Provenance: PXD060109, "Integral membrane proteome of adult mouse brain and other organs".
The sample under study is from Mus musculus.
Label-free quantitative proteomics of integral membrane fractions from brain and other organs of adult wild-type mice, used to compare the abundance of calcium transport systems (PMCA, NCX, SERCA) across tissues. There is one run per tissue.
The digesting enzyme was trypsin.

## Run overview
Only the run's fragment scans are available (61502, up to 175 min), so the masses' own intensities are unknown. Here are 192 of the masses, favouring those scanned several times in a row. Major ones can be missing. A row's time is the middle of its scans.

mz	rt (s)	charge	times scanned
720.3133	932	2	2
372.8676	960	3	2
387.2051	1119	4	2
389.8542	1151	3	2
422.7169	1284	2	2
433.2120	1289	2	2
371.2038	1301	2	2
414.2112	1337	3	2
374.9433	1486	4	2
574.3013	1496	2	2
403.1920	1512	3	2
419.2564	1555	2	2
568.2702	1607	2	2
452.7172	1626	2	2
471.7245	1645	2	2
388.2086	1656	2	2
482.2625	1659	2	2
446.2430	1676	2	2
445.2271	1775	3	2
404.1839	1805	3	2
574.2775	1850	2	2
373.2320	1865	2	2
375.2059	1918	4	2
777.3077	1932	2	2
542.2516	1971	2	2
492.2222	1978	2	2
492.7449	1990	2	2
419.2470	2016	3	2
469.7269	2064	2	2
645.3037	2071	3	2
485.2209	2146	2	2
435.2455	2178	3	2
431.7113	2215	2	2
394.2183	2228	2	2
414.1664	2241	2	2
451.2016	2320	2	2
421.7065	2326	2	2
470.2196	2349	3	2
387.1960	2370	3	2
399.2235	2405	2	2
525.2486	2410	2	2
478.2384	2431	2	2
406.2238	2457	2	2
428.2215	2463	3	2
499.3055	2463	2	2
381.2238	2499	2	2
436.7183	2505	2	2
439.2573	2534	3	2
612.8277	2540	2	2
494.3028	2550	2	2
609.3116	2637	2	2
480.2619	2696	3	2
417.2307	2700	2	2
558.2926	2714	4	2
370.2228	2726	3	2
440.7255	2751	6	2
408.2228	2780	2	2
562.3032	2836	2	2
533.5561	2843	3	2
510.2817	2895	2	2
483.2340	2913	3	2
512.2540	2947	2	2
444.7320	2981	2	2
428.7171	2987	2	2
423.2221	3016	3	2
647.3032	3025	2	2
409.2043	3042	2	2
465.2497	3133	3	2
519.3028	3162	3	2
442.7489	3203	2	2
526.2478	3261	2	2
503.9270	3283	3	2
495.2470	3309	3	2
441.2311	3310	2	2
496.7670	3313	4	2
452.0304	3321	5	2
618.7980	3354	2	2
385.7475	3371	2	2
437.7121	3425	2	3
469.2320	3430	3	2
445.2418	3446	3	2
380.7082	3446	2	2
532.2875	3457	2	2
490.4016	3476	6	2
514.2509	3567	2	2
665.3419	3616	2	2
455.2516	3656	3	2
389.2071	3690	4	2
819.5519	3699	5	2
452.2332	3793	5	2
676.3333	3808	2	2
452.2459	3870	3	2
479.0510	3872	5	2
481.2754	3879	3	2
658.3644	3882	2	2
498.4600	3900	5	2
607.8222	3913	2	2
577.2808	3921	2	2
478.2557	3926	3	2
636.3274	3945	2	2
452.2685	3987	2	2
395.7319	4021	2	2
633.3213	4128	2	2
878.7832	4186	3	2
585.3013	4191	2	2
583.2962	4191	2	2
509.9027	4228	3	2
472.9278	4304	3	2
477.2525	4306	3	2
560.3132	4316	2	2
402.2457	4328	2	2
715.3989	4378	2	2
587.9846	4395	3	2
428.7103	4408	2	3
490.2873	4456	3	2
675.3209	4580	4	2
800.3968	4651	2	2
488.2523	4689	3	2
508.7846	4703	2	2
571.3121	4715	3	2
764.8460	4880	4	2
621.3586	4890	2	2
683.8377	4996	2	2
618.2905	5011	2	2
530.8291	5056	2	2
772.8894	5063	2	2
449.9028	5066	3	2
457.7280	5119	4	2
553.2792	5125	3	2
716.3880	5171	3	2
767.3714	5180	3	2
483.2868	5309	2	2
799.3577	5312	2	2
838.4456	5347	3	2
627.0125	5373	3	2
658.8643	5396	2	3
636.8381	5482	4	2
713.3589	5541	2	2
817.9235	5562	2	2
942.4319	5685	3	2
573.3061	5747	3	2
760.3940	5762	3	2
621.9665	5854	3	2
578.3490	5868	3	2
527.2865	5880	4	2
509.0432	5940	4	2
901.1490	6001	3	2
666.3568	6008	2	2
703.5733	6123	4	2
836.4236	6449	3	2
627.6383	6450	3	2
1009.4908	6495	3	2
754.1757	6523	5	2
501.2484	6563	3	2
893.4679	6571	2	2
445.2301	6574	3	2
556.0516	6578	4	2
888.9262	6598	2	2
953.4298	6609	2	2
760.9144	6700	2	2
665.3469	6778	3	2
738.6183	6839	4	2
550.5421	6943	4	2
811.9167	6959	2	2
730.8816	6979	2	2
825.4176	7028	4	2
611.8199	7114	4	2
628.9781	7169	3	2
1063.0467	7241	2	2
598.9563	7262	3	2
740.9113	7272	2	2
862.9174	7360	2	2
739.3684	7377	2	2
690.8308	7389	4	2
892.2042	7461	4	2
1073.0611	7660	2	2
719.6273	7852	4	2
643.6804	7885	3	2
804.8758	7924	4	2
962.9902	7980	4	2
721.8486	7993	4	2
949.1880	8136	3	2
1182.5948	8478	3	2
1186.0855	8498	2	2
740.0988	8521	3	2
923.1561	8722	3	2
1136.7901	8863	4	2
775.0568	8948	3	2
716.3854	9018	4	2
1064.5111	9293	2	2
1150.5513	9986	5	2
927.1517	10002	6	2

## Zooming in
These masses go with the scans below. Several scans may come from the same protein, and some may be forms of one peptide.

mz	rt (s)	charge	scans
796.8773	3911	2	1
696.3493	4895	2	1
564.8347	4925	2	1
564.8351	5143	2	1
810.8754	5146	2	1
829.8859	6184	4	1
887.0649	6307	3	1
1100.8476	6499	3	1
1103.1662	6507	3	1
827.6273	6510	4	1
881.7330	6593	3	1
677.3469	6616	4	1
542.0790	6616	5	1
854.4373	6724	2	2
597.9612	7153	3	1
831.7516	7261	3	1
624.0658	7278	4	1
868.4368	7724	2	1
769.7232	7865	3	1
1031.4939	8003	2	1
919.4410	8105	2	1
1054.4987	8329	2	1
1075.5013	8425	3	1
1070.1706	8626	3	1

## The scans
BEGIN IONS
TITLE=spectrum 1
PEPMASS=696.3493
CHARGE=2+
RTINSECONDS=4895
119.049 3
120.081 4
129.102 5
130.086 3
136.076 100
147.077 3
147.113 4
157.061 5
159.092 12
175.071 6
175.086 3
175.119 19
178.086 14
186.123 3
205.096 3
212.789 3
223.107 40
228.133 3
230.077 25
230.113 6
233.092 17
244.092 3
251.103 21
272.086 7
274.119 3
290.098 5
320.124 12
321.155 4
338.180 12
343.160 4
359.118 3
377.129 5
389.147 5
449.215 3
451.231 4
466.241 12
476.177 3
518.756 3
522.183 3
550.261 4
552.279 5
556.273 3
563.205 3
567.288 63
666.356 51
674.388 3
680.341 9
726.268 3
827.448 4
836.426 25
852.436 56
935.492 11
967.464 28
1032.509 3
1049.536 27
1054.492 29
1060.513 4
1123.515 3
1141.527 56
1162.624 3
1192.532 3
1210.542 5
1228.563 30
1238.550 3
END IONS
Rank 1: DNINVK(+27.99)QTFER (probable)
Ions assigned: {"y1": 175.12, "y3": 451.23, "y4": 552.28, "y5": 680.34, "y6": 836.43, "y7": 935.49, "y8": 1049.54, "y9": 1162.62, "b2": 230.08, "b3": 343.16, "b5": 556.27, "y8-NH3": 1032.51, "imm(F)": 120.08}

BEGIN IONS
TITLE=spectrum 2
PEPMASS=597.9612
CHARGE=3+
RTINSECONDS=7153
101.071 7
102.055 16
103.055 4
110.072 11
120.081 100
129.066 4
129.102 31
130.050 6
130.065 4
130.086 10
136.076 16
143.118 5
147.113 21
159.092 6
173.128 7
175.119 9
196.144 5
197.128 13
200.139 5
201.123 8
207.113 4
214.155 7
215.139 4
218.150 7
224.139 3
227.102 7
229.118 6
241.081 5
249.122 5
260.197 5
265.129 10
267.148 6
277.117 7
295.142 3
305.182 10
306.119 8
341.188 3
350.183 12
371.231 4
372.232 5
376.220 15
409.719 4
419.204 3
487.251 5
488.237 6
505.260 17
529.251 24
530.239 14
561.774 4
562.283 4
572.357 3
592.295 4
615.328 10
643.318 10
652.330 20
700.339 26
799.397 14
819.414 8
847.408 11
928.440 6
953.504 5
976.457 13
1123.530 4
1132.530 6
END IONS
Rank 1: none found

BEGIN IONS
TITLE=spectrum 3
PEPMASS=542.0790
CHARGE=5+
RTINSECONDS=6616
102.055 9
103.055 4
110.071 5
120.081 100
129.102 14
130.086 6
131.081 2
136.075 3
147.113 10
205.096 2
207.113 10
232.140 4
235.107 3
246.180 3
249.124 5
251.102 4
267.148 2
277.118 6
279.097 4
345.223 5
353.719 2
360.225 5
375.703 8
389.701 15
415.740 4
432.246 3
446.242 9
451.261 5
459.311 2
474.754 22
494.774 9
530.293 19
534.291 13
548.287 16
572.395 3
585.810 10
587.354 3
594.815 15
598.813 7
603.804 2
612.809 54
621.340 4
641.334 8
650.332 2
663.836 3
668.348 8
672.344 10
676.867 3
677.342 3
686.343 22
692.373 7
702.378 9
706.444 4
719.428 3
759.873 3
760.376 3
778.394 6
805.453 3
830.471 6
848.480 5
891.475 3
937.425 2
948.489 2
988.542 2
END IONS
Rank 1: GRQLADHLGFEFFEASAKDNINVK (confident)
Ions assigned: {"y1": 147.11, "y2": 246.18, "y3": 360.23, "y5": 587.35, "y6": 702.38, "y7": 830.47, "y7²⁺": 415.74, "y8²⁺": 451.26, "y9": 988.54, "y9²⁺": 494.77, "y10²⁺": 530.29, "y11²⁺": 594.82, "y12²⁺": 668.35, "b6": 641.33, "b7": 778.39, "b7²⁺": 389.70, "b8": 891.48, "b8²⁺": 446.24, "b9²⁺": 474.75, "b10²⁺": 548.29, "b11²⁺": 612.81, "b12²⁺": 686.34, "b13²⁺": 759.87, "y1-H2O": 129.10, "y1-NH3": 130.09, "y11-H2O²⁺": 585.81, "b11-H2O²⁺": 603.80, "b12-H2O²⁺": 677.34, "internal-GF": 205.10, "internal-FE-CO": 249.12, "internal-FE": 277.12, "imm(E)": 102.06, "imm(H)": 110.07, "imm(F)": 120.08, "b13²⁺ M+1": 760.38}

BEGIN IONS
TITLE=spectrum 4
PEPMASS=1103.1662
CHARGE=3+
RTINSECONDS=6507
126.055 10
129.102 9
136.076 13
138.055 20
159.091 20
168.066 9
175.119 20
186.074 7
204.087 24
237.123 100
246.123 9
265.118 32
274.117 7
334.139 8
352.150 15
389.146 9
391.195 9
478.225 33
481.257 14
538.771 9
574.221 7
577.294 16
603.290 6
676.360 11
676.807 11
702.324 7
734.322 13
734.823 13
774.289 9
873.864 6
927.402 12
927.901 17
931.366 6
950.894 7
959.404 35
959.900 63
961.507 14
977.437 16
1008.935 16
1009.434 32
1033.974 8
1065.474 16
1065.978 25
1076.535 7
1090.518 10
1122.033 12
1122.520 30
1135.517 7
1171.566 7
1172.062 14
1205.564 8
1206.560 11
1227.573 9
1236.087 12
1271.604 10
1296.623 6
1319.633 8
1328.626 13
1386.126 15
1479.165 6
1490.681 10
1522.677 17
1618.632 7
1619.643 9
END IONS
Rank 1: TYSWDNAQVLLVGNKC(+47.98)DM(+15.99)EDERVVSSER (probable)
Ions assigned: {"y1": 175.12, "y3": 391.20, "y4": 478.23, "y5": 577.29, "y6": 676.36, "y8": 961.51, "y8²⁺": 481.26, "y9": 1076.54, "y9²⁺": 538.77, "y10": 1205.56, "y10²⁺": 603.29, "y11²⁺": 676.81, "y12²⁺": 734.32, "y13": 1618.63, "y14²⁺": 873.86, "y16²⁺": 959.40, "y17²⁺": 1008.94, "b2": 265.12, "b3": 352.15, "b9": 1065.47, "y12-CH4SO²⁺": 702.32, "y16-CH4SO²⁺": 927.40, "y16-NH3²⁺": 950.89, "b3-H2O": 334.14, "a2": 237.12, "internal-SW-CO": 246.12, "internal-SW": 274.12, "internal-SWD": 389.15, "imm(Y)": 136.08, "imm(W)": 159.09, "y12²⁺ M+1": 734.82, "y16-CH4SO²⁺ M+1": 927.90, "y16²⁺ M+1": 959.90, "y17²⁺ M+1": 1009.43, "y10 M+1": 1206.56, "y13 M+1": 1619.64}

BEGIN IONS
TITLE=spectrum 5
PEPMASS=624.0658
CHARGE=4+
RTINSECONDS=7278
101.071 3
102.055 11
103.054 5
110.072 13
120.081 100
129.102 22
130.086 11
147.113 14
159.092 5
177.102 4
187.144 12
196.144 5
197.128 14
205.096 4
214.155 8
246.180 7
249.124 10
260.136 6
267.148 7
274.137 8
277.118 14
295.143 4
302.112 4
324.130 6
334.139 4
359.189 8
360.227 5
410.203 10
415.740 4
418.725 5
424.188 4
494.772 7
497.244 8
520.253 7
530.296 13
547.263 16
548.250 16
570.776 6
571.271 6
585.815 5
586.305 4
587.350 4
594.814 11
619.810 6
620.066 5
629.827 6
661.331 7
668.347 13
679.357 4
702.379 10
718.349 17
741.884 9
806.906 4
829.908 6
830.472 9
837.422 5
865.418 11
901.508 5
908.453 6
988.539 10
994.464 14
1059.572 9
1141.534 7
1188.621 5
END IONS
Relative to scan 3, this peptide measures about 213.12 Da lighter. The peaks in common include that scan's y6, y7, y7²⁺, y9, y9²⁺, y10²⁺, y11²⁺ and y12²⁺.
Rank 1: QLADHLGFEFFEASAKDNINVK (confident)
Ions assigned: {"y1": 147.11, "y2": 246.18, "y3": 360.23, "y5": 587.35, "y6": 702.38, "y7": 830.47, "y7²⁺": 415.74, "y8": 901.51, "y9": 988.54, "y9²⁺": 494.77, "y10": 1059.57, "y10²⁺": 530.30, "y11": 1188.62, "y11²⁺": 594.81, "y12²⁺": 668.35, "y13²⁺": 741.88, "y16²⁺": 908.45, "y1-H2O": 129.10, "y1-NH3": 130.09, "y11-H2O²⁺": 585.82, "y11-NH3²⁺": 586.31, "b4-H2O": 410.20, "b5-H2O": 547.26, "b5-NH3": 548.25, "b5-H2O²⁺": 274.14, "b6-NH3": 661.33, "b7-NH3": 718.35, "b7-H2O²⁺": 359.19, "b8-NH3": 865.42, "b9-NH3": 994.46, "b9-H2O²⁺": 497.24, "b10-NH3": 1141.53, "b10-H2O²⁺": 570.78, "b10-NH3²⁺": 571.27, "a1": 101.07, "a2": 214.16, "precursor-NH3⁴⁺": 619.81, "internal-GF-CO": 177.10, "internal-GF": 205.10, "internal-FE-CO": 249.12, "internal-FF-CO": 267.15, "internal-FE": 277.12, "internal-FF": 295.14, "internal-ADH": 324.13, "internal-GFE": 334.14, "internal-FEF": 424.19, "imm(E)": 102.06, "imm(H)": 110.07, "imm(F)": 120.08, "precursor-NH3⁴⁺ M+1": 620.07}

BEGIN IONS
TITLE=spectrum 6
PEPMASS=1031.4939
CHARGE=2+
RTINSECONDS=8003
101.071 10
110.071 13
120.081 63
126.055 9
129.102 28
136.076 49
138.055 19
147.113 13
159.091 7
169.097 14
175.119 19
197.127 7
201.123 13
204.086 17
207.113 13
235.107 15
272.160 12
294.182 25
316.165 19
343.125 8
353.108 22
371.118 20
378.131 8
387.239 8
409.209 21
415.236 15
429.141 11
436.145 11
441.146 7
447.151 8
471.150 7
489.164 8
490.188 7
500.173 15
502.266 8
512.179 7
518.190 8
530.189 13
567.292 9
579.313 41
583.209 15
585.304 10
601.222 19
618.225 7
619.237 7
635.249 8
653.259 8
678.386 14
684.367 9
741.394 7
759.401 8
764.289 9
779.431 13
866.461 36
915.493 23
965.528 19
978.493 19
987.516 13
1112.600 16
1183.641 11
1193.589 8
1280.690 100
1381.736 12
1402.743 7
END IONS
Rank 1: YAD(-18.01)DSFTPAFVSTVGIDFK (possible) or YADD(-18.01)SFTPAFVSTVGIDFK (possible)
Ions assigned under the best match: {"y1": 147.11, "y2": 294.18, "y3": 409.21, "y5": 579.31, "y6": 678.39, "y7": 779.43, "y8": 866.46, "y9": 965.53, "y10": 1112.60, "y11": 1183.64, "y12": 1280.69, "y13": 1381.74, "b2": 235.11, "b4": 447.15, "y1-H2O": 129.10, "b4-H2O": 429.14, "b7-H2O": 764.29, "a2": 207.11, "internal-PA": 169.10, "internal-TV": 201.12, "internal-PAF": 316.17, "internal-AD(-18.01)DS": 371.12, "internal-PAFV": 415.24, "internal-PAFVS": 502.27, "imm(F)": 120.08, "imm(Y)": 136.08}

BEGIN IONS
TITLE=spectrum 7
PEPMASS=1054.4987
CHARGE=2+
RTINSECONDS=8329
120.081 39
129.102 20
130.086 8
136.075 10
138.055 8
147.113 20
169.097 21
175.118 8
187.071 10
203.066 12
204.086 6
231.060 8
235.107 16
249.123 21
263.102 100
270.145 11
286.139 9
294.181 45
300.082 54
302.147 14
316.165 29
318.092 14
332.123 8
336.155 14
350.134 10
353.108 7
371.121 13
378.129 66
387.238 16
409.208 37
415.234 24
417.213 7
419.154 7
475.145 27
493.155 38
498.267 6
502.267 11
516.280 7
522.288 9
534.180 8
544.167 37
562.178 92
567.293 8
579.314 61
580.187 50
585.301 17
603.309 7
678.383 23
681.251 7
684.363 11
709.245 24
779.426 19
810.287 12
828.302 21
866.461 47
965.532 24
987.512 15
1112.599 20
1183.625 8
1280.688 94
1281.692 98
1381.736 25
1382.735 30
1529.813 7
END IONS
Rank 1: (+27.99)-YADDSFTPAFVSTVGIDFK (probable)
Ions assigned: {"y1": 147.11, "y2": 294.18, "y3": 409.21, "y4": 522.29, "y5": 579.31, "y6": 678.38, "y7": 779.43, "y8": 866.46, "y9": 965.53, "y10": 1112.60, "y11": 1183.63, "y12": 1280.69, "y13": 1381.74, "b2": 263.10, "b3": 378.13, "b4": 493.16, "b5": 580.19, "b7": 828.30, "y1-H2O": 129.10, "y1-NH3": 130.09, "b4-H2O": 475.15, "b5-H2O": 562.18, "b6-H2O": 709.25, "b7-H2O": 810.29, "a2": 235.11, "a3": 350.13, "internal-PA": 169.10, "internal-AD": 187.07, "internal-DS": 203.07, "internal-DD": 231.06, "internal-FT": 249.12, "internal-TPA": 270.15, "internal-GID": 286.14, "internal-DDS-H2O": 300.08, "internal-PAF": 316.17, "internal-DDS": 318.09, "internal-SFT": 336.16, "internal-PAFV": 415.23, "internal-FTPA": 417.21, "internal-PAFVS": 502.27, "internal-PAFVST": 603.31, "imm(F)": 120.08, "imm(Y)": 136.08, "y12 M+1": 1281.69, "y13 M+1": 1382.74}

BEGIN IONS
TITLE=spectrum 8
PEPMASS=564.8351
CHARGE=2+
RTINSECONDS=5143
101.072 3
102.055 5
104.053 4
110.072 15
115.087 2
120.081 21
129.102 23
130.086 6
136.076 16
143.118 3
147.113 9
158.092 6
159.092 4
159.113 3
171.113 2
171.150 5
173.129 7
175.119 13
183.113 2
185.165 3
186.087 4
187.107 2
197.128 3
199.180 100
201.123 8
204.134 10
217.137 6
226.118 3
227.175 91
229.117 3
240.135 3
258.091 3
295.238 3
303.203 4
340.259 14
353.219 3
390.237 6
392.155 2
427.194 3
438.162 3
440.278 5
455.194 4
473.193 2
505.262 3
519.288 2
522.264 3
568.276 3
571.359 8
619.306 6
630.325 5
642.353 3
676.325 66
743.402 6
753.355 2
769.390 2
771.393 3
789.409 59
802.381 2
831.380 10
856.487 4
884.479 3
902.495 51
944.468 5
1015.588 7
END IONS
Rank 1: ILIIGNS(+27.99)SVGK (possible) or LLIIGNS(+27.99)SVGK (unlikely) or LLLIGNS(+27.99)SVGK (unlikely)
Ions assigned under the best match: {"y1": 147.11, "y2": 204.13, "y3": 303.20, "y4": 390.24, "y5": 505.26, "y6": 619.31, "y7": 676.33, "y8": 789.41, "y9": 902.50, "y10": 1015.59, "b2": 227.18, "b3": 340.26, "y1-H2O": 129.10, "y1-NH3": 130.09, "y2-NH3": 187.11, "y8-H2O": 771.39, "y9-H2O": 884.48, "a2": 199.18, "internal-IG-CO": 143.12, "internal-IG": 171.11}

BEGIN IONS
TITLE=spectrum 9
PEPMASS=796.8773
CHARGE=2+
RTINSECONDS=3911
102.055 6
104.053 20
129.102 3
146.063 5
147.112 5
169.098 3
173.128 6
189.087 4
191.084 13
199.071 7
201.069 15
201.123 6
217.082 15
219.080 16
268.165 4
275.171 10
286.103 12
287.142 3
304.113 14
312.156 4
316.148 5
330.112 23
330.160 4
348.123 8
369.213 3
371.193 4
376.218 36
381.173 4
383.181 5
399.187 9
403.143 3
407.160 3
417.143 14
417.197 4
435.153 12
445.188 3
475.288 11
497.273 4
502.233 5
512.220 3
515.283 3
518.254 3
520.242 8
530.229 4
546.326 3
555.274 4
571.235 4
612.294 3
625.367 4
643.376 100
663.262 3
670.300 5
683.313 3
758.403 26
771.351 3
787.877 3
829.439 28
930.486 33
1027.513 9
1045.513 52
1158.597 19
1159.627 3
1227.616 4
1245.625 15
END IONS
Rank 1: MSESLDTADPAVTGAK (confident)
Ions assigned: {"y1": 147.11, "y3": 275.17, "y4": 376.22, "y5": 475.29, "y6": 546.33, "y7": 643.38, "y8": 758.40, "y9": 829.44, "y10": 930.49, "y11": 1045.51, "y12": 1158.60, "y13": 1245.63, "b2": 219.08, "b3": 348.12, "b4": 435.15, "b6": 663.26, "y1-H2O": 129.10, "y2-NH3": 201.12, "y7-H2O": 625.37, "y8-NH3²⁺": 371.19, "y11-H2O": 1027.51, "y13-H2O": 1227.62, "b2-H2O": 201.07, "b3-H2O": 330.11, "b4-H2O": 417.14, "b5-H2O": 530.23, "a2": 191.08, "a4": 407.16, "precursor-H2O²⁺": 787.88, "internal-PA": 169.10, "internal-SE-CO": 189.09, "internal-SE-H2O": 199.07, "internal-SE": 217.08, "internal-PAV": 268.17, "internal-SES-H2O": 286.10, "internal-SES": 304.11, "internal-SLD": 316.15, "internal-PAVT": 369.21, "internal-DTAD": 403.14, "internal-SESL": 417.20, "internal-PAVTGA": 497.27, "imm(E)": 102.06, "imm(M)": 104.05}

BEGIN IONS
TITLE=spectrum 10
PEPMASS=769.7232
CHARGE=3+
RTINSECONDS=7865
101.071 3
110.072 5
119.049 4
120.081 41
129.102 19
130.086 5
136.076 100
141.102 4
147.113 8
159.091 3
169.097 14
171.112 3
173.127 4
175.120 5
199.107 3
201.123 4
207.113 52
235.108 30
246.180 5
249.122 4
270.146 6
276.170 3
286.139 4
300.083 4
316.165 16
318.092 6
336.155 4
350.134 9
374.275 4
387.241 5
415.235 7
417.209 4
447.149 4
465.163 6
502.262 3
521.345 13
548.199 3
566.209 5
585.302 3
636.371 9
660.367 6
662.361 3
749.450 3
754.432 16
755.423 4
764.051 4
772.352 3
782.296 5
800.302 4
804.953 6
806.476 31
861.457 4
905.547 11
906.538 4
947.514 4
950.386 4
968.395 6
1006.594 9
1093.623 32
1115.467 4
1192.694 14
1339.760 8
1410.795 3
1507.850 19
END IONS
Rank 1: YADDSFTPAFVSTVGIDFKVK (confident)
Ions assigned: {"y1": 147.11, "y2": 246.18, "y3": 374.28, "y4": 521.35, "y5": 636.37, "y6": 749.45, "y7": 806.48, "y8": 905.55, "y9": 1006.59, "y10": 1093.62, "y11": 1192.69, "y12": 1339.76, "y13": 1410.80, "y14": 1507.85, "y14²⁺": 754.43, "y15²⁺": 804.95, "b2": 235.11, "b3": 350.13, "b4": 465.16, "b7": 800.30, "b9": 968.40, "b10": 1115.47, "y1-H2O": 129.10, "y1-NH3": 130.09, "b4-H2O": 447.15, "b7-H2O": 782.30, "b9-H2O": 950.39, "a2": 207.11, "precursor-NH3³⁺": 764.05, "internal-PA-CO": 141.10, "internal-PA": 169.10, "internal-GI": 171.11, "internal-TV-CO": 173.13, "internal-TP": 199.11, "internal-TV": 201.12, "internal-FT": 249.12, "internal-TPA": 270.15, "internal-FK": 276.17, "internal-GID": 286.14, "internal-DDS-H2O": 300.08, "internal-PAF": 316.17, "internal-DDS": 318.09, "internal-SFT": 336.16, "internal-PAFV": 415.24, "internal-PAFVS": 502.26, "imm(F)": 120.08, "imm(Y)": 136.08}

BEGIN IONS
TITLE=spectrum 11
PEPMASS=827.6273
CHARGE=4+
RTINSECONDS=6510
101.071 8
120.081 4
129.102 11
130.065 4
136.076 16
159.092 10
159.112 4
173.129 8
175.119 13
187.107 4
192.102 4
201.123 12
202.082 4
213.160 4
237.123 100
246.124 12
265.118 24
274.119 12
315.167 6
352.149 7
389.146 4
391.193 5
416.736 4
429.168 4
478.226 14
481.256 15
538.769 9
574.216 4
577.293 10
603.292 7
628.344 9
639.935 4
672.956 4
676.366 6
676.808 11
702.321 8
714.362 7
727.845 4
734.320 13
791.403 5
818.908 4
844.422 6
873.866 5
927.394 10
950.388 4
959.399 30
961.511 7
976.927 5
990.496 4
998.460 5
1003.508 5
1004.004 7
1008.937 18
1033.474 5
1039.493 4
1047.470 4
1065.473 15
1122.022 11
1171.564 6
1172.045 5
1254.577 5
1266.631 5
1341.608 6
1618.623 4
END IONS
Same neutral mass as scan 4, in a different charge state and at about the same time. Shared peaks include scan 4's y9²⁺, y10²⁺, y11²⁺, y12²⁺, y13, y14²⁺, y16²⁺ and y17²⁺.
Rank 1: TYSWDNAQVLLVGNKC(+47.98)DM(+15.99)EDERVVSSER (probable)
Ions assigned: {"y1": 175.12, "y3": 391.19, "y4": 478.23, "y5": 577.29, "y6": 676.37, "y7²⁺": 416.74, "y8": 961.51, "y8²⁺": 481.26, "y9²⁺": 538.77, "y10²⁺": 603.29, "y11²⁺": 676.81, "y12²⁺": 734.32, "y13": 1618.62, "y14²⁺": 873.87, "y16²⁺": 959.40, "y16³⁺": 639.94, "y17²⁺": 1008.94, "y17³⁺": 672.96, "y19²⁺": 1122.02, "b2": 265.12, "b3": 352.15, "b9": 1065.47, "y12-CH4SO²⁺": 702.32, "y16-CH4SO²⁺": 927.39, "y16-H2O²⁺": 950.39, "a2": 237.12, "internal-VS-CO": 159.11, "internal-VS": 187.11, "internal-VL": 213.16, "internal-SW-CO": 246.12, "internal-SW": 274.12, "internal-SWD": 389.15, "imm(Q)": 101.07, "imm(Y)": 136.08, "imm(W)": 159.09}

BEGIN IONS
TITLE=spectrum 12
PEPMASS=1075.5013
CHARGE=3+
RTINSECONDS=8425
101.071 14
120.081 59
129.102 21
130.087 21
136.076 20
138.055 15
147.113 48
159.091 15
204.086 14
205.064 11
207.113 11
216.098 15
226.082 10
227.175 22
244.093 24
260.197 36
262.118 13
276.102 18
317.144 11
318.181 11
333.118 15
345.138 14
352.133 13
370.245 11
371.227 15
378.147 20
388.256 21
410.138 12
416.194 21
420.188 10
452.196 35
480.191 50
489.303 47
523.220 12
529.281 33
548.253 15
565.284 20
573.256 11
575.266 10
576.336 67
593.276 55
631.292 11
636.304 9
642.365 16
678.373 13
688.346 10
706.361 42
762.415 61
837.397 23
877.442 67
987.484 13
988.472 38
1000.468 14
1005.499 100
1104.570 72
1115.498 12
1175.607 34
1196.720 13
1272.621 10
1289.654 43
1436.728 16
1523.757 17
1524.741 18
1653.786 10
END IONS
Rank 1: GAM(+15.99)GFILMYDITNEESFNAVQDWSTQIK (confident)
Ions assigned: {"y1": 147.11, "y2": 260.20, "y3": 388.26, "y4": 489.30, "y5": 576.34, "y6": 762.42, "y7": 877.44, "y8": 1005.50, "y9": 1104.57, "y10": 1175.61, "y11": 1289.65, "y12": 1436.73, "y13": 1523.76, "b3": 276.10, "b5": 480.19, "b6": 593.28, "b7": 706.36, "b8": 837.40, "b9": 1000.47, "b10": 1115.50, "y1-H2O": 129.10, "y1-NH3": 130.09, "y3-H2O": 370.25, "y3-NH3": 371.23, "y8-H2O": 987.48, "y8-NH3": 988.47, "y11-NH3": 1272.62, "b5-CH4SO": 416.19, "b6-CH4SO": 529.28, "b6-H2O": 575.27, "b7-CH4SO": 642.37, "b7-H2O": 688.35, "a2": 101.07, "a5": 452.20, "a6": 565.28, "internal-M(+15.99)G": 205.06, "internal-TN": 216.10, "internal-NE-H2O": 226.08, "internal-IL": 227.18, "internal-NE": 244.09, "internal-FN": 262.12, "internal-STQ": 317.14, "internal-GFI": 318.18, "internal-TNE": 345.14, "internal-M(+15.99)GF": 352.13, "internal-MYD": 410.14, "internal-SFNA": 420.19, "internal-LMYD": 523.22, "imm(F)": 120.08, "imm(Y)": 136.08, "imm(W)": 159.09}

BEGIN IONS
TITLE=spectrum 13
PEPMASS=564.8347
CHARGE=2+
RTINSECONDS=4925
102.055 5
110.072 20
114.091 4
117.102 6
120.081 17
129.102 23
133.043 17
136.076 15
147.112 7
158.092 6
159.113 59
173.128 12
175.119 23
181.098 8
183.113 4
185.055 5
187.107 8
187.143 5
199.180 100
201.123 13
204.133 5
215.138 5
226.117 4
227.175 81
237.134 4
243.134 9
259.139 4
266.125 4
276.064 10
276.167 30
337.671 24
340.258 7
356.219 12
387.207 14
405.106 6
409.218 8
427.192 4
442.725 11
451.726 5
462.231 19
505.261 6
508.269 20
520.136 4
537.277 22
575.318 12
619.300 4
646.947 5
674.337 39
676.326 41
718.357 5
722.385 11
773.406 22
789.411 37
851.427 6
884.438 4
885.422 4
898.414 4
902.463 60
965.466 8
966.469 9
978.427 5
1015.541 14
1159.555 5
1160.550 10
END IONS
Rank 1: ILIIGNSS(+27.99)VGK (possible) or LLIIGNSS(+27.99)VGK (unlikely) or LLLIGNSS(+27.99)VGK (unlikely) or LLIIGNS(+27.99)SVGK (unlikely)
Ions assigned under the best match: {"y1": 147.11, "y2": 204.13, "y5": 505.26, "y6": 619.30, "y7": 676.33, "y8": 789.41, "b2": 227.18, "b3": 340.26, "y1-H2O": 129.10, "y2-NH3": 187.11, "a2": 199.18}

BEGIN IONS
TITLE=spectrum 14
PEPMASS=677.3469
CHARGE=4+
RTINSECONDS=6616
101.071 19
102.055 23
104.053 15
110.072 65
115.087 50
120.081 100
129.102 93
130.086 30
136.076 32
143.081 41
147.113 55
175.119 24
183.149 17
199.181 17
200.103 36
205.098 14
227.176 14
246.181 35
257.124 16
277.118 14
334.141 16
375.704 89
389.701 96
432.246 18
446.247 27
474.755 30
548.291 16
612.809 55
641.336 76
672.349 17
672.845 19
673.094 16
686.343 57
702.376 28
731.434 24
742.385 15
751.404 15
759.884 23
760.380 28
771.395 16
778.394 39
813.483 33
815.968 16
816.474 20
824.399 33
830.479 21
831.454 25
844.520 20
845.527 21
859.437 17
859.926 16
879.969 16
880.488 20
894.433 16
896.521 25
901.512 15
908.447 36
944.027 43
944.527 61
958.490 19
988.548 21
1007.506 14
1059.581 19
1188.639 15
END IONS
Same neutral mass as scan 3, at another charge and at about the same time. Shared peaks include that scan's b11²⁺, b12²⁺, b13²⁺, y1, y2, y6, y7 and y9.
Rank 1: GRQLADHLGFEFFEASAKDNINVK (confident)
Ions assigned: {"y1": 147.11, "y2": 246.18, "y6": 702.38, "y7": 830.48, "y8": 901.51, "y9": 988.55, "y10": 1059.58, "y11": 1188.64, "y16²⁺": 908.45, "b6": 641.34, "b7": 778.39, "b7²⁺": 389.70, "b8²⁺": 446.25, "b9²⁺": 474.76, "b10²⁺": 548.29, "b11²⁺": 612.81, "b12²⁺": 686.34, "b13²⁺": 759.88, "b14²⁺": 824.40, "b15²⁺": 859.93, "y1-H2O": 129.10, "y1-NH3": 130.09, "b7-H2O": 760.38, "b16-H2O²⁺": 894.43, "precursor-H2O⁴⁺": 672.85, "precursor-NH3⁴⁺": 673.09, "internal-GF": 205.10, "internal-FE": 277.12, "internal-GFE": 334.14, "imm(Q)": 101.07, "imm(E)": 102.06, "imm(H)": 110.07, "imm(F)": 120.08}

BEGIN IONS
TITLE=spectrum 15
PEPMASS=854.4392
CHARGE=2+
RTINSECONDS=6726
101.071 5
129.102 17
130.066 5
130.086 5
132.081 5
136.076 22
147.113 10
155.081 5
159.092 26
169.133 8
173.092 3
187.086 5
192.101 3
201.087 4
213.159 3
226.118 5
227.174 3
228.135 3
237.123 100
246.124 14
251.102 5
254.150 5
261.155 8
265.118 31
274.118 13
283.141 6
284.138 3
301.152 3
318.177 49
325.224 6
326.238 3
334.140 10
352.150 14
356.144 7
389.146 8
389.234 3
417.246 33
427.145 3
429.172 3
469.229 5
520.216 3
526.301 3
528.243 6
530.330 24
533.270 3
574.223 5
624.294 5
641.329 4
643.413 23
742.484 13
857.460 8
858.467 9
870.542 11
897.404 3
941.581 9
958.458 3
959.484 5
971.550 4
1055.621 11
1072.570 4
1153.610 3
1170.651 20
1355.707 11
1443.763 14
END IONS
Rank 1: TYSWDNAQVILVGNK (possible) or TYSWDNAQVLLVGNK (possible)
Ions assigned under the best match: {"y1": 147.11, "y2": 261.16, "y3": 318.18, "y4": 417.25, "y5": 530.33, "y6": 643.41, "y7": 742.48, "y8": 870.54, "y9": 941.58, "y10": 1055.62, "y11": 1170.65, "y13": 1443.76, "b2": 265.12, "b3": 352.15, "y1-H2O": 129.10, "y1-NH3": 130.09, "y3-NH3": 301.15, "y11-NH3": 1153.61, "b3-H2O": 334.14, "b4-H2O": 520.22, "a2": 237.12, "internal-VI": 213.16, "internal-IL": 227.17, "internal-QV": 228.14, "internal-SW-CO": 246.12, "internal-YS": 251.10, "internal-SW": 274.12, "internal-SWD": 389.15, "internal-DNAQ": 429.17, "imm(Q)": 101.07, "imm(Y)": 136.08, "imm(W)": 159.09}

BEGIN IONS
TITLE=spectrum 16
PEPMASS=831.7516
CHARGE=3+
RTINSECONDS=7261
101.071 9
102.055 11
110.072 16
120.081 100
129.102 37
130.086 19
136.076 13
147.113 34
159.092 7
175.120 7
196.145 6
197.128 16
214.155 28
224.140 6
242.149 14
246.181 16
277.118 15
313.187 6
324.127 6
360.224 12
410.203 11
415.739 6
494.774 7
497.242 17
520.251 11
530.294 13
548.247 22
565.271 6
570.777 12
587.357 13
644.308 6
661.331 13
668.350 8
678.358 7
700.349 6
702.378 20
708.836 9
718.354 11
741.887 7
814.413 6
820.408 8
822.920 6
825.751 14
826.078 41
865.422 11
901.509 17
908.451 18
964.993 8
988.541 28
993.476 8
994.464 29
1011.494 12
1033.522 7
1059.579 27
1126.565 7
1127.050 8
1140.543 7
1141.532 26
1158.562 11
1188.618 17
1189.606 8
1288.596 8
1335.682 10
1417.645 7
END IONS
The same neutral mass as scan 5, at another charge and at about the same time. Shared peaks include that scan's y9, y9²⁺, y10, y10²⁺, y11, y12²⁺, y13²⁺ and y16²⁺.
Rank 1: QLADHLGFEFFEASAKDNINVK (confident)
Ions assigned: {"y1": 147.11, "y2": 246.18, "y3": 360.22, "y5": 587.36, "y6": 702.38, "y7²⁺": 415.74, "y8": 901.51, "y9": 988.54, "y9²⁺": 494.77, "y10": 1059.58, "y10²⁺": 530.29, "y11": 1188.62, "y12": 1335.68, "y12²⁺": 668.35, "y13²⁺": 741.89, "y16²⁺": 908.45, "y17²⁺": 964.99, "y18²⁺": 1033.52, "y20²⁺": 1126.57, "b2": 242.15, "b3": 313.19, "b5": 565.27, "b6": 678.36, "b9": 1011.49, "b10": 1158.56, "y1-H2O": 129.10, "y1-NH3": 130.09, "b2-H2O": 224.14, "b4-H2O": 410.20, "b5-NH3": 548.25, "b6-NH3": 661.33, "b7-NH3": 718.35, "b8-NH3": 865.42, "b9-H2O": 993.48, "b9-NH3": 994.46, "b9-H2O²⁺": 497.24, "b10-H2O": 1140.54, "b10-NH3": 1141.53, "b10-H2O²⁺": 570.78, "b11-NH3": 1288.60, "b11-H2O²⁺": 644.31, "b12-NH3": 1417.65, "b12-H2O²⁺": 708.84, "a1": 101.07, "a2": 214.16, "precursor-H2O³⁺": 825.75, "precursor-NH3³⁺": 826.08, "internal-FE": 277.12, "imm(E)": 102.06, "imm(H)": 110.07, "imm(F)": 120.08}

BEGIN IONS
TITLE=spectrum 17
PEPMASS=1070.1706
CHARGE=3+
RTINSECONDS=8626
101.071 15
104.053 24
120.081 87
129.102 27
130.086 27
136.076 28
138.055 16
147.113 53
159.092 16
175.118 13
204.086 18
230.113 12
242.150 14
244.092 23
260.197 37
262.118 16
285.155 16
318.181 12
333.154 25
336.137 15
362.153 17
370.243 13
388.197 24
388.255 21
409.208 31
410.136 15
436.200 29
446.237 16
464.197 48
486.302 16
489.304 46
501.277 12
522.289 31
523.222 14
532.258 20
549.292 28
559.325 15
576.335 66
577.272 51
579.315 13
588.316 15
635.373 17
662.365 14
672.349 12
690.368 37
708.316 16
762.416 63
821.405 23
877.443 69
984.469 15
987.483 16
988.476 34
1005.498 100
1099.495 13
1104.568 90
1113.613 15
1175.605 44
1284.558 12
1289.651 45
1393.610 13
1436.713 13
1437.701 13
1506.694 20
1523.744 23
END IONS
Compared with scan 12, this peptide measures about 15.99 Da lighter. Recurring here: that scan's y6, y7, y8, y9, y10, y11, y12 and y13. Shifted by that mass: that scan's b5 to 464.20, b7 to 690.37, b8 to 821.41, b9 to 984.47, b10 to 1099.50.
Rank 1: GAMGFILMYDITNEESFNAVQDWSTQIK (confident)
Ions assigned: {"y1": 147.11, "y2": 260.20, "y3": 388.26, "y4": 489.30, "y5": 576.34, "y6": 762.42, "y7": 877.44, "y8": 1005.50, "y9": 1104.57, "y10": 1175.61, "y11": 1289.65, "y12": 1436.71, "y13": 1523.74, "b5": 464.20, "b7": 690.37, "b8": 821.41, "b9": 984.47, "b10": 1099.50, "y1-H2O": 129.10, "y1-NH3": 130.09, "y3-H2O": 370.24, "y8-H2O": 987.48, "y8-NH3": 988.48, "y24-H2O²⁺": 1437.70, "b7-H2O": 672.35, "a2": 101.07, "a5": 436.20, "a7": 662.37, "internal-TQ": 230.11, "internal-QI": 242.15, "internal-NE": 244.09, "internal-FN": 262.12, "internal-NAV": 285.16, "internal-GFI": 318.18, "internal-FNA": 333.15, "internal-MGF": 336.14, "internal-MYD": 410.14, "internal-LMYD": 523.22, "imm(M)": 104.05, "imm(F)": 120.08, "imm(Y)": 136.08, "imm(W)": 159.09}

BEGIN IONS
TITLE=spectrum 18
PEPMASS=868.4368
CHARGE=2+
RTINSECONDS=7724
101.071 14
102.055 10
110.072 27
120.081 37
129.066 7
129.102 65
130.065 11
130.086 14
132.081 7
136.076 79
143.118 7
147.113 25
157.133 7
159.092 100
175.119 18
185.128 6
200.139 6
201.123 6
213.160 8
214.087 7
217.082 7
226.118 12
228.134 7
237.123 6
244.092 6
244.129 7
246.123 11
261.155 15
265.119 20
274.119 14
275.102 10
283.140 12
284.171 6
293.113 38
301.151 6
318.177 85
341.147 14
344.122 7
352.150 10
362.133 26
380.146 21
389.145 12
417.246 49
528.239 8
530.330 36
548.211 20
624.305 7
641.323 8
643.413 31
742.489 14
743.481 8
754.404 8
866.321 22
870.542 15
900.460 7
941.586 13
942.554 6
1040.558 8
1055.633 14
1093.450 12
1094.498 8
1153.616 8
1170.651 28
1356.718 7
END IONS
Rank 1: (+27.99)-TYSWDNAQVILVGNK (likely) or TYS(+27.99)WDNAQVLLVGNK (unlikely) or T(+27.99)YSWDNAQVILVGNK (unlikely)
Ions assigned under the best match: {"y1": 147.11, "y2": 261.16, "y3": 318.18, "y4": 417.25, "y5": 530.33, "y6": 643.41, "y7": 742.49, "y8": 870.54, "y9": 941.59, "y10": 1055.63, "y11": 1170.65, "y12": 1356.72, "b2": 293.11, "b3": 380.15, "b9": 1093.45, "y1-H2O": 129.10, "y1-NH3": 130.09, "y2-NH3": 244.13, "y3-NH3": 301.15, "y11-NH3": 1153.62, "b2-H2O": 275.10, "b3-H2O": 362.13, "b4-H2O": 548.21, "a1": 102.06, "a2": 265.12, "a3": 352.15, "internal-QV-CO": 200.14, "internal-VI": 213.16, "internal-QV": 228.13, "internal-SW-CO": 246.12, "internal-SW": 274.12, "internal-SWD": 389.15, "imm(Q)": 101.07, "imm(Y)": 136.08, "imm(W)": 159.09}

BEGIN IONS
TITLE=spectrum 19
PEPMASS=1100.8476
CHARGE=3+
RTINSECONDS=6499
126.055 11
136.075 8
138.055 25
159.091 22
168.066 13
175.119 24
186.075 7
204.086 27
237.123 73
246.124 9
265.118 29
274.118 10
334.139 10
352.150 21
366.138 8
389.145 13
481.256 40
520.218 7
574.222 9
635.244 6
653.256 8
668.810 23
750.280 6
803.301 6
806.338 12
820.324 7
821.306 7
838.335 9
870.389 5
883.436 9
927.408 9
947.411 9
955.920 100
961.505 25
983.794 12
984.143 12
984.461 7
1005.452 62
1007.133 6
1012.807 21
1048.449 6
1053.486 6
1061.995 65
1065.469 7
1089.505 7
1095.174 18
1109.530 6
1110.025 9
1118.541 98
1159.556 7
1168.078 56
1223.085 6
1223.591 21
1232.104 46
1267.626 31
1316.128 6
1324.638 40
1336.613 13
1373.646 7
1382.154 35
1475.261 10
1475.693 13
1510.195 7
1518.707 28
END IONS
Relative to scan 4, this peptide measures about 6.96 Da lighter. Recurring here: that scan's b2, b3, b9, y1, y8 and y8²⁺. Moved by the same mass, divided by the ion's charge: scan 4's y14²⁺ to 870.39, y16²⁺ to 955.92, y17²⁺ to 1005.45.
Rank 1: TYSWDNAQVLLVGNKC(+57.02)DMEDERVVSSER (confident)
Ions assigned: {"y1": 175.12, "y8": 961.51, "y8²⁺": 481.26, "y11": 1336.61, "y11²⁺": 668.81, "y13²⁺": 806.34, "y14²⁺": 870.39, "y15²⁺": 927.41, "y16²⁺": 955.92, "y17²⁺": 1005.45, "y18²⁺": 1062.00, "y19²⁺": 1118.54, "y20²⁺": 1168.08, "y21²⁺": 1232.10, "y22²⁺": 1267.63, "y23²⁺": 1324.64, "y24²⁺": 1382.15, "y25³⁺": 983.79, "y26²⁺": 1518.71, "y26³⁺": 1012.81, "b2": 265.12, "b3": 352.15, "b5": 653.26, "b7": 838.34, "b9": 1065.47, "y16-NH3²⁺": 947.41, "y18-NH3²⁺": 1053.49, "y19-H2O²⁺": 1109.53, "y19-NH3²⁺": 1110.03, "y20-NH3²⁺": 1159.56, "y21-H2O²⁺": 1223.09, "y21-NH3²⁺": 1223.59, "y23-NH3²⁺": 1316.13, "y24-NH3²⁺": 1373.65, "y26-NH3²⁺": 1510.20, "b3-H2O": 334.14, "b4-H2O": 520.22, "b5-H2O": 635.24, "b7-H2O": 820.32, "b7-NH3": 821.31, "a2": 237.12, "precursor-NH3³⁺": 1095.17, "internal-SW-CO": 246.12, "internal-SW": 274.12, "internal-SWD": 389.15, "imm(Y)": 136.08, "imm(W)": 159.09}

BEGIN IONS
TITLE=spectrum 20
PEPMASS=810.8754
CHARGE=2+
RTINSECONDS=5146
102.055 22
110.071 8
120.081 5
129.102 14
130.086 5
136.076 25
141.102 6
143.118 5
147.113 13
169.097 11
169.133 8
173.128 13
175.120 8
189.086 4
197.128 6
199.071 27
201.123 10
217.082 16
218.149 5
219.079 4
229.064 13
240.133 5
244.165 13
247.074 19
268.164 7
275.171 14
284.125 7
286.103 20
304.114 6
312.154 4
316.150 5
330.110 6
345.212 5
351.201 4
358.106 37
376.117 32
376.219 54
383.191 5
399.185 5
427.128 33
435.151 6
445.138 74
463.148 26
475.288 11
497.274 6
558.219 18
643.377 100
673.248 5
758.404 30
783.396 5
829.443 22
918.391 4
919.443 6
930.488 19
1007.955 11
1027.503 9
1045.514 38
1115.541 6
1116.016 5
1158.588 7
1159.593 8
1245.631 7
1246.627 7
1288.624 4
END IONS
Relative to scan 9, the neutral mass is about 28.00 Da heavier. Shared peaks include scan 9's y4, y5, y7, y8, y9, y10, y11 and y13. Moved by the same mass: that scan's b2 to 247.07, b3 to 376.12, b4 to 463.15.
Rank 1: (+27.99)-MSESLDTADPAVTGAK (likely) or MS(+27.99)ESLDTADPAVTGAK (unlikely)
Ions assigned under the best match: {"y1": 147.11, "y2": 218.15, "y3": 275.17, "y4": 376.22, "y5": 475.29, "y7": 643.38, "y8": 758.40, "y9": 829.44, "y10": 930.49, "y11": 1045.51, "y13": 1245.63, "b2": 247.07, "b3": 376.12, "b4": 463.15, "y1-H2O": 129.10, "y1-NH3": 130.09, "y2-NH3": 201.12, "y11-H2O": 1027.50, "b2-H2O": 229.06, "b3-H2O": 358.11, "b4-H2O": 445.14, "b5-H2O": 558.22, "b6-H2O": 673.25, "a2": 219.08, "a4": 435.15, "internal-PA-CO": 141.10, "internal-PA": 169.10, "internal-SE-CO": 189.09, "internal-SE-H2O": 199.07, "internal-SE": 217.08, "internal-PAV": 268.16, "internal-ADP": 284.13, "internal-SES-H2O": 286.10, "internal-SES": 304.11, "internal-SLD": 316.15, "internal-DPAV": 383.19, "internal-PAVTGA": 497.27, "imm(E)": 102.06, "y13 M+1": 1246.63}

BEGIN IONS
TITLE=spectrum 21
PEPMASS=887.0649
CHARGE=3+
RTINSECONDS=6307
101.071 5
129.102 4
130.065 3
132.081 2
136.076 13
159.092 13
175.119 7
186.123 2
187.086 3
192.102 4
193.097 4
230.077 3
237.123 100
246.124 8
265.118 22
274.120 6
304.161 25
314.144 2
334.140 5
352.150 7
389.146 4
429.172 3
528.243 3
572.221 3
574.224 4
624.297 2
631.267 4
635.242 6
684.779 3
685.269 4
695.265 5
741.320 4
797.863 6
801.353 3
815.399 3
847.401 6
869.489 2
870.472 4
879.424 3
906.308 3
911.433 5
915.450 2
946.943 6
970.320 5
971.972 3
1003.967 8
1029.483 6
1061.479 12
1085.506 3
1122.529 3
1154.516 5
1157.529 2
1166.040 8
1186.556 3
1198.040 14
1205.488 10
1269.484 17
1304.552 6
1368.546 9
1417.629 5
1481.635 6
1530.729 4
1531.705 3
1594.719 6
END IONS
Compared with scan 19, this peptide measures about 641.35 Da lighter. Recurring here: scan 19's b2, b3 and y1. Shifted by that mass, divided by the ion's charge: scan 19's y11 to 695.27 (y5 here), y16²⁺ to 635.24 (y10²⁺ here), y17²⁺ to 684.78 (y11²⁺ here), y18²⁺ to 741.32 (y12²⁺ here), y19²⁺ to 797.86 (y13²⁺ here).
Rank 1: TYSWDNAQVLLVGNKC(+57.02)DM(+15.99)EDER (confident)
Ions assigned: {"y1": 175.12, "y2": 304.16, "y5": 695.27, "y7": 970.32, "y10": 1269.48, "y10²⁺": 635.24, "y11": 1368.55, "y11²⁺": 684.78, "y12": 1481.64, "y12²⁺": 741.32, "y13": 1594.72, "y13²⁺": 797.86, "y14²⁺": 847.40, "y15²⁺": 911.43, "y16²⁺": 946.94, "y17²⁺": 1003.97, "y18²⁺": 1061.48, "y19²⁺": 1154.52, "y20²⁺": 1198.04, "b2": 265.12, "b3": 352.15, "y5-CH4SO": 631.27, "y10-CH4SO": 1205.49, "y11-CH4SO": 1304.55, "y12-CH4SO": 1417.63, "y13-CH4SO": 1530.73, "y14-CH4SO²⁺": 815.40, "y15-CH4SO²⁺": 879.42, "y17-CH4SO²⁺": 971.97, "y18-CH4SO²⁺": 1029.48, "y20-CH4SO²⁺": 1166.04, "b3-H2O": 334.14, "a2": 237.12, "internal-DN": 230.08, "internal-SW-CO": 246.12, "internal-SW": 274.12, "internal-NAQ": 314.14, "internal-SWD": 389.15, "internal-DNAQ": 429.17, "imm(Q)": 101.07, "imm(Y)": 136.08, "imm(W)": 159.09}

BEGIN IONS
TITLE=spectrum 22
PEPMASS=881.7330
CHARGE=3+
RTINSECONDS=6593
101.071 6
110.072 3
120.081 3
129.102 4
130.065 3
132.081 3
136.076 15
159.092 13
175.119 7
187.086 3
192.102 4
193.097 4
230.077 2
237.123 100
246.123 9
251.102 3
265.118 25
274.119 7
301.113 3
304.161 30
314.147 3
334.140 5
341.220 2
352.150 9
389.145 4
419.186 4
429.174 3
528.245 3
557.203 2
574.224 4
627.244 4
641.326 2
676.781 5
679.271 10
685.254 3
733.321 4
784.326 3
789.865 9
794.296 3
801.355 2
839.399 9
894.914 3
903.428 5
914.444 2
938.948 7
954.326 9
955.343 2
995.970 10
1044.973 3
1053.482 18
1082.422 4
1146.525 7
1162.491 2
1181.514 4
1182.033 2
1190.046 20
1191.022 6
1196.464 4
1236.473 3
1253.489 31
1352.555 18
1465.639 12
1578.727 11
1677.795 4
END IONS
Against scan 21, this peptide measures about 16.00 Da lighter. Recurring here: scan 21's b2, b3, y1 and y2. Shifted by that mass, divided by the ion's charge: scan 21's y5 to 679.27, y7 to 954.33, y10 to 1253.49, y10²⁺ to 627.24, y11 to 1352.56.
Rank 1: TYSWDNAQVLLVGNKC(+57.02)DMEDER (confident)
Ions assigned: {"y1": 175.12, "y2": 304.16, "y3": 419.19, "y5": 679.27, "y6": 794.30, "y7": 954.33, "y8": 1082.42, "y9": 1196.46, "y10": 1253.49, "y10²⁺": 627.24, "y11": 1352.56, "y11²⁺": 676.78, "y12": 1465.64, "y12²⁺": 733.32, "y13": 1578.73, "y13²⁺": 789.87, "y14": 1677.80, "y14²⁺": 839.40, "y15²⁺": 903.43, "y16²⁺": 938.95, "y17²⁺": 995.97, "y18²⁺": 1053.48, "y19²⁺": 1146.53, "y20²⁺": 1190.05, "b2": 265.12, "b3": 352.15, "y15-NH3²⁺": 894.91, "y18-NH3²⁺": 1044.97, "y20-NH3²⁺": 1181.51, "b3-H2O": 334.14, "a2": 237.12, "internal-DN": 230.08, "internal-SW-CO": 246.12, "internal-YS": 251.10, "internal-SW": 274.12, "internal-DNA": 301.11, "internal-NAQ": 314.15, "internal-QVL": 341.22, "internal-SWD": 389.15, "internal-DNAQ": 429.17, "imm(Q)": 101.07, "imm(Y)": 136.08, "imm(W)": 159.09}

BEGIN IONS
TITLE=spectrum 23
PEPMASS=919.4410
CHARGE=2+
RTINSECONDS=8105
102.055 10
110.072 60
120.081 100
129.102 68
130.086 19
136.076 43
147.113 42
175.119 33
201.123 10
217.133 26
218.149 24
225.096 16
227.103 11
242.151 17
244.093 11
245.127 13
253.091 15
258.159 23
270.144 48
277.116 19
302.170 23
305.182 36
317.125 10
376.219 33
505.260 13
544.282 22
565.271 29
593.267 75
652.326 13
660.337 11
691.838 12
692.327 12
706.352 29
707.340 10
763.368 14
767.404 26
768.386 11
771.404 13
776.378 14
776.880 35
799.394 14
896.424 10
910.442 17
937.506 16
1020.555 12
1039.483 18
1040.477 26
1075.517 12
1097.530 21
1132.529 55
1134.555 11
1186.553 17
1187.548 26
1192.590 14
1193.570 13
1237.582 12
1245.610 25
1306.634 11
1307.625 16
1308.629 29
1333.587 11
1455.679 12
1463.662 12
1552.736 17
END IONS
Rank 1: (+27.99)-QLADHLGFEFFEASAK (probable)
Ions assigned: {"y1": 147.11, "y2": 218.15, "y3": 305.18, "y4": 376.22, "y5": 505.26, "y6": 652.33, "y7": 799.39, "y9": 1075.52, "y10": 1132.53, "y11": 1245.61, "y12²⁺": 691.84, "b2": 270.14, "b5": 593.27, "b6": 706.35, "b7": 763.37, "b8": 910.44, "b9": 1039.48, "b10": 1186.55, "y1-H2O": 129.10, "y1-NH3": 130.09, "y2-NH3": 201.12, "a2": 242.15, "a5": 565.27, "internal-DH-CO": 225.10, "internal-DH": 253.09, "internal-FE": 277.12, "imm(E)": 102.06, "imm(H)": 110.07, "imm(F)": 120.08}

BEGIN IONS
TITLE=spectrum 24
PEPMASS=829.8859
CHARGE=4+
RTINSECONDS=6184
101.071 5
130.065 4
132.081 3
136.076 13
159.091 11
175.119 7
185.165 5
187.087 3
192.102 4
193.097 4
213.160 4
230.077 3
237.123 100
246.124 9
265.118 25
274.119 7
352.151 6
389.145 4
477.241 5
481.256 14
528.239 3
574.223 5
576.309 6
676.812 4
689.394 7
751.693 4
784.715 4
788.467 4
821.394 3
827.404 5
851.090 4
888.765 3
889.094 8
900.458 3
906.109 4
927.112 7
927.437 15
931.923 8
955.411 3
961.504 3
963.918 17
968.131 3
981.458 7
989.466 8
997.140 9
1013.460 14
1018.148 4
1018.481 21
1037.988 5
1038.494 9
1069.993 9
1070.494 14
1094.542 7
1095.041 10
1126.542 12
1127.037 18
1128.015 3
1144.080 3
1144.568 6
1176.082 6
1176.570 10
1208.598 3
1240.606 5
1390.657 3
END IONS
Against scan 11, this peptide measures about 9.03 Da heavier. Shared peaks include scan 11's b2, b3, y1, y8, y8²⁺ and y11²⁺. Moved by the same mass, divided by the ion's charge: scan 11's y16²⁺ to 963.92, y17²⁺ to 1013.46, y19²⁺ to 1126.54.
Rank 1: TYSWDNAQVLLVGNKC(+57.02)DM(+15.99)EDERVVSSER (probable)
Ions assigned: {"y1": 175.12, "y8": 961.50, "y8²⁺": 481.26, "y11²⁺": 676.81, "y16²⁺": 963.92, "y17²⁺": 1013.46, "y18²⁺": 1069.99, "y19²⁺": 1126.54, "y20²⁺": 1176.08, "y23³⁺": 888.77, "y24³⁺": 927.11, "y26³⁺": 1018.15, "b2": 265.12, "b3": 352.15, "y16-CH4SO²⁺": 931.92, "y16-NH3²⁺": 955.41, "y17-CH4SO²⁺": 981.46, "y19-CH4SO²⁺": 1094.54, "y20-CH4SO²⁺": 1144.08, "a2": 237.12, "internal-DN": 230.08, "internal-SW-CO": 246.12, "internal-SW": 274.12, "internal-SWD": 389.15, "imm(Q)": 101.07, "imm(Y)": 136.08, "imm(W)": 159.09, "y23³⁺ M+1": 889.09, "y18²⁺ M+1": 1070.49, "y19-CH4SO²⁺ M+1": 1095.04, "y19²⁺ M+1": 1127.04}
Probably mixed in: VLEDSDLKKSDIDEIVLVGGSTR, 3+, precursor 830.11. Ions: b2 213.16, y5 477.24, y6 576.31, y7 689.39, y8 788.47

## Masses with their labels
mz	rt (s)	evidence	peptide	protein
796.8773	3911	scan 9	MSESLDTADPAVTGAK	Rab3a
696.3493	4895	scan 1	DNINVK(+27.99)QTFER	Rab3a (or a close relative)
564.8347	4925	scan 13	ILIIGNSS(+27.99)VGK (site uncertain)	Rab3a (or a close relative)
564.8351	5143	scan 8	ILIIGNS(+27.99)SVGK (I or L uncertain)	Rab3a (or a close relative)
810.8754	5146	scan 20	(+27.99)-MSESLDTADPAVTGAK (site uncertain)	Rab3a
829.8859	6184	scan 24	TYSWDNAQVLLVGNKC(+57.02)DM(+15.99)EDERVVSSER	Rab3a
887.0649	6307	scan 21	TYSWDNAQVLLVGNKC(+57.02)DM(+15.99)EDER	Rab3a
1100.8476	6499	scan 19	TYSWDNAQVLLVGNKC(+57.02)DMEDERVVSSER	Rab3a
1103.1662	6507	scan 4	TYSWDNAQVLLVGNKC(+47.98)DM(+15.99)EDERVVSSER	Rab3a
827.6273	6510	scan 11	TYSWDNAQVLLVGNKC(+47.98)DM(+15.99)EDERVVSSER	Rab3a
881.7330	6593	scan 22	TYSWDNAQVLLVGNKC(+57.02)DMEDER	Rab3a
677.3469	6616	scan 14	GRQLADHLGFEFFEASAKDNINVK	Rab3a
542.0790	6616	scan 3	GRQLADHLGFEFFEASAKDNINVK	Rab3a
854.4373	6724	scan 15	TYSWDNAQVILVGNK (I or L uncertain)	Rab3a (or a close relative)
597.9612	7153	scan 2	no label	-
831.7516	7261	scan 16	QLADHLGFEFFEASAKDNINVK	Rab3a
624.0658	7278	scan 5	QLADHLGFEFFEASAKDNINVK	Rab3a
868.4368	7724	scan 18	(+27.99)-TYSWDNAQVILVGNK (site uncertain)	Rab3a (or a close relative)
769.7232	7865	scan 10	YADDSFTPAFVSTVGIDFKVK	Rab3a (or a close relative)
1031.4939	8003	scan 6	YAD(-18.01)DSFTPAFVSTVGIDFK (site uncertain)	Rab3a (or a close relative)
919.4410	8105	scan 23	(+27.99)-QLADHLGFEFFEASAK	Rab3a
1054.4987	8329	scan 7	(+27.99)-YADDSFTPAFVSTVGIDFK	Rab3a (or a close relative)
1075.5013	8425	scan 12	GAM(+15.99)GFILMYDITNEESFNAVQDWSTQIK	Rab3a (or a close relative)
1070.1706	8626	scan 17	GAMGFILMYDITNEESFNAVQDWSTQIK	Rab3a (or a close relative)

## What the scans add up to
- Scans 1, 3, 4, 5, 6, 7, 8, 9, 10, 11, 12, 13, 14, 15, 16, 17, 18, 19, 20, 21, 22, 23 and 24: 12 peptides of Ras-related protein Rab-3A (Rab3a, P63011). These scans cover residues 25-35, 42-62, 94-178 and 187-202 of its 220 residues. 6 of the peptides could also come from a close relative.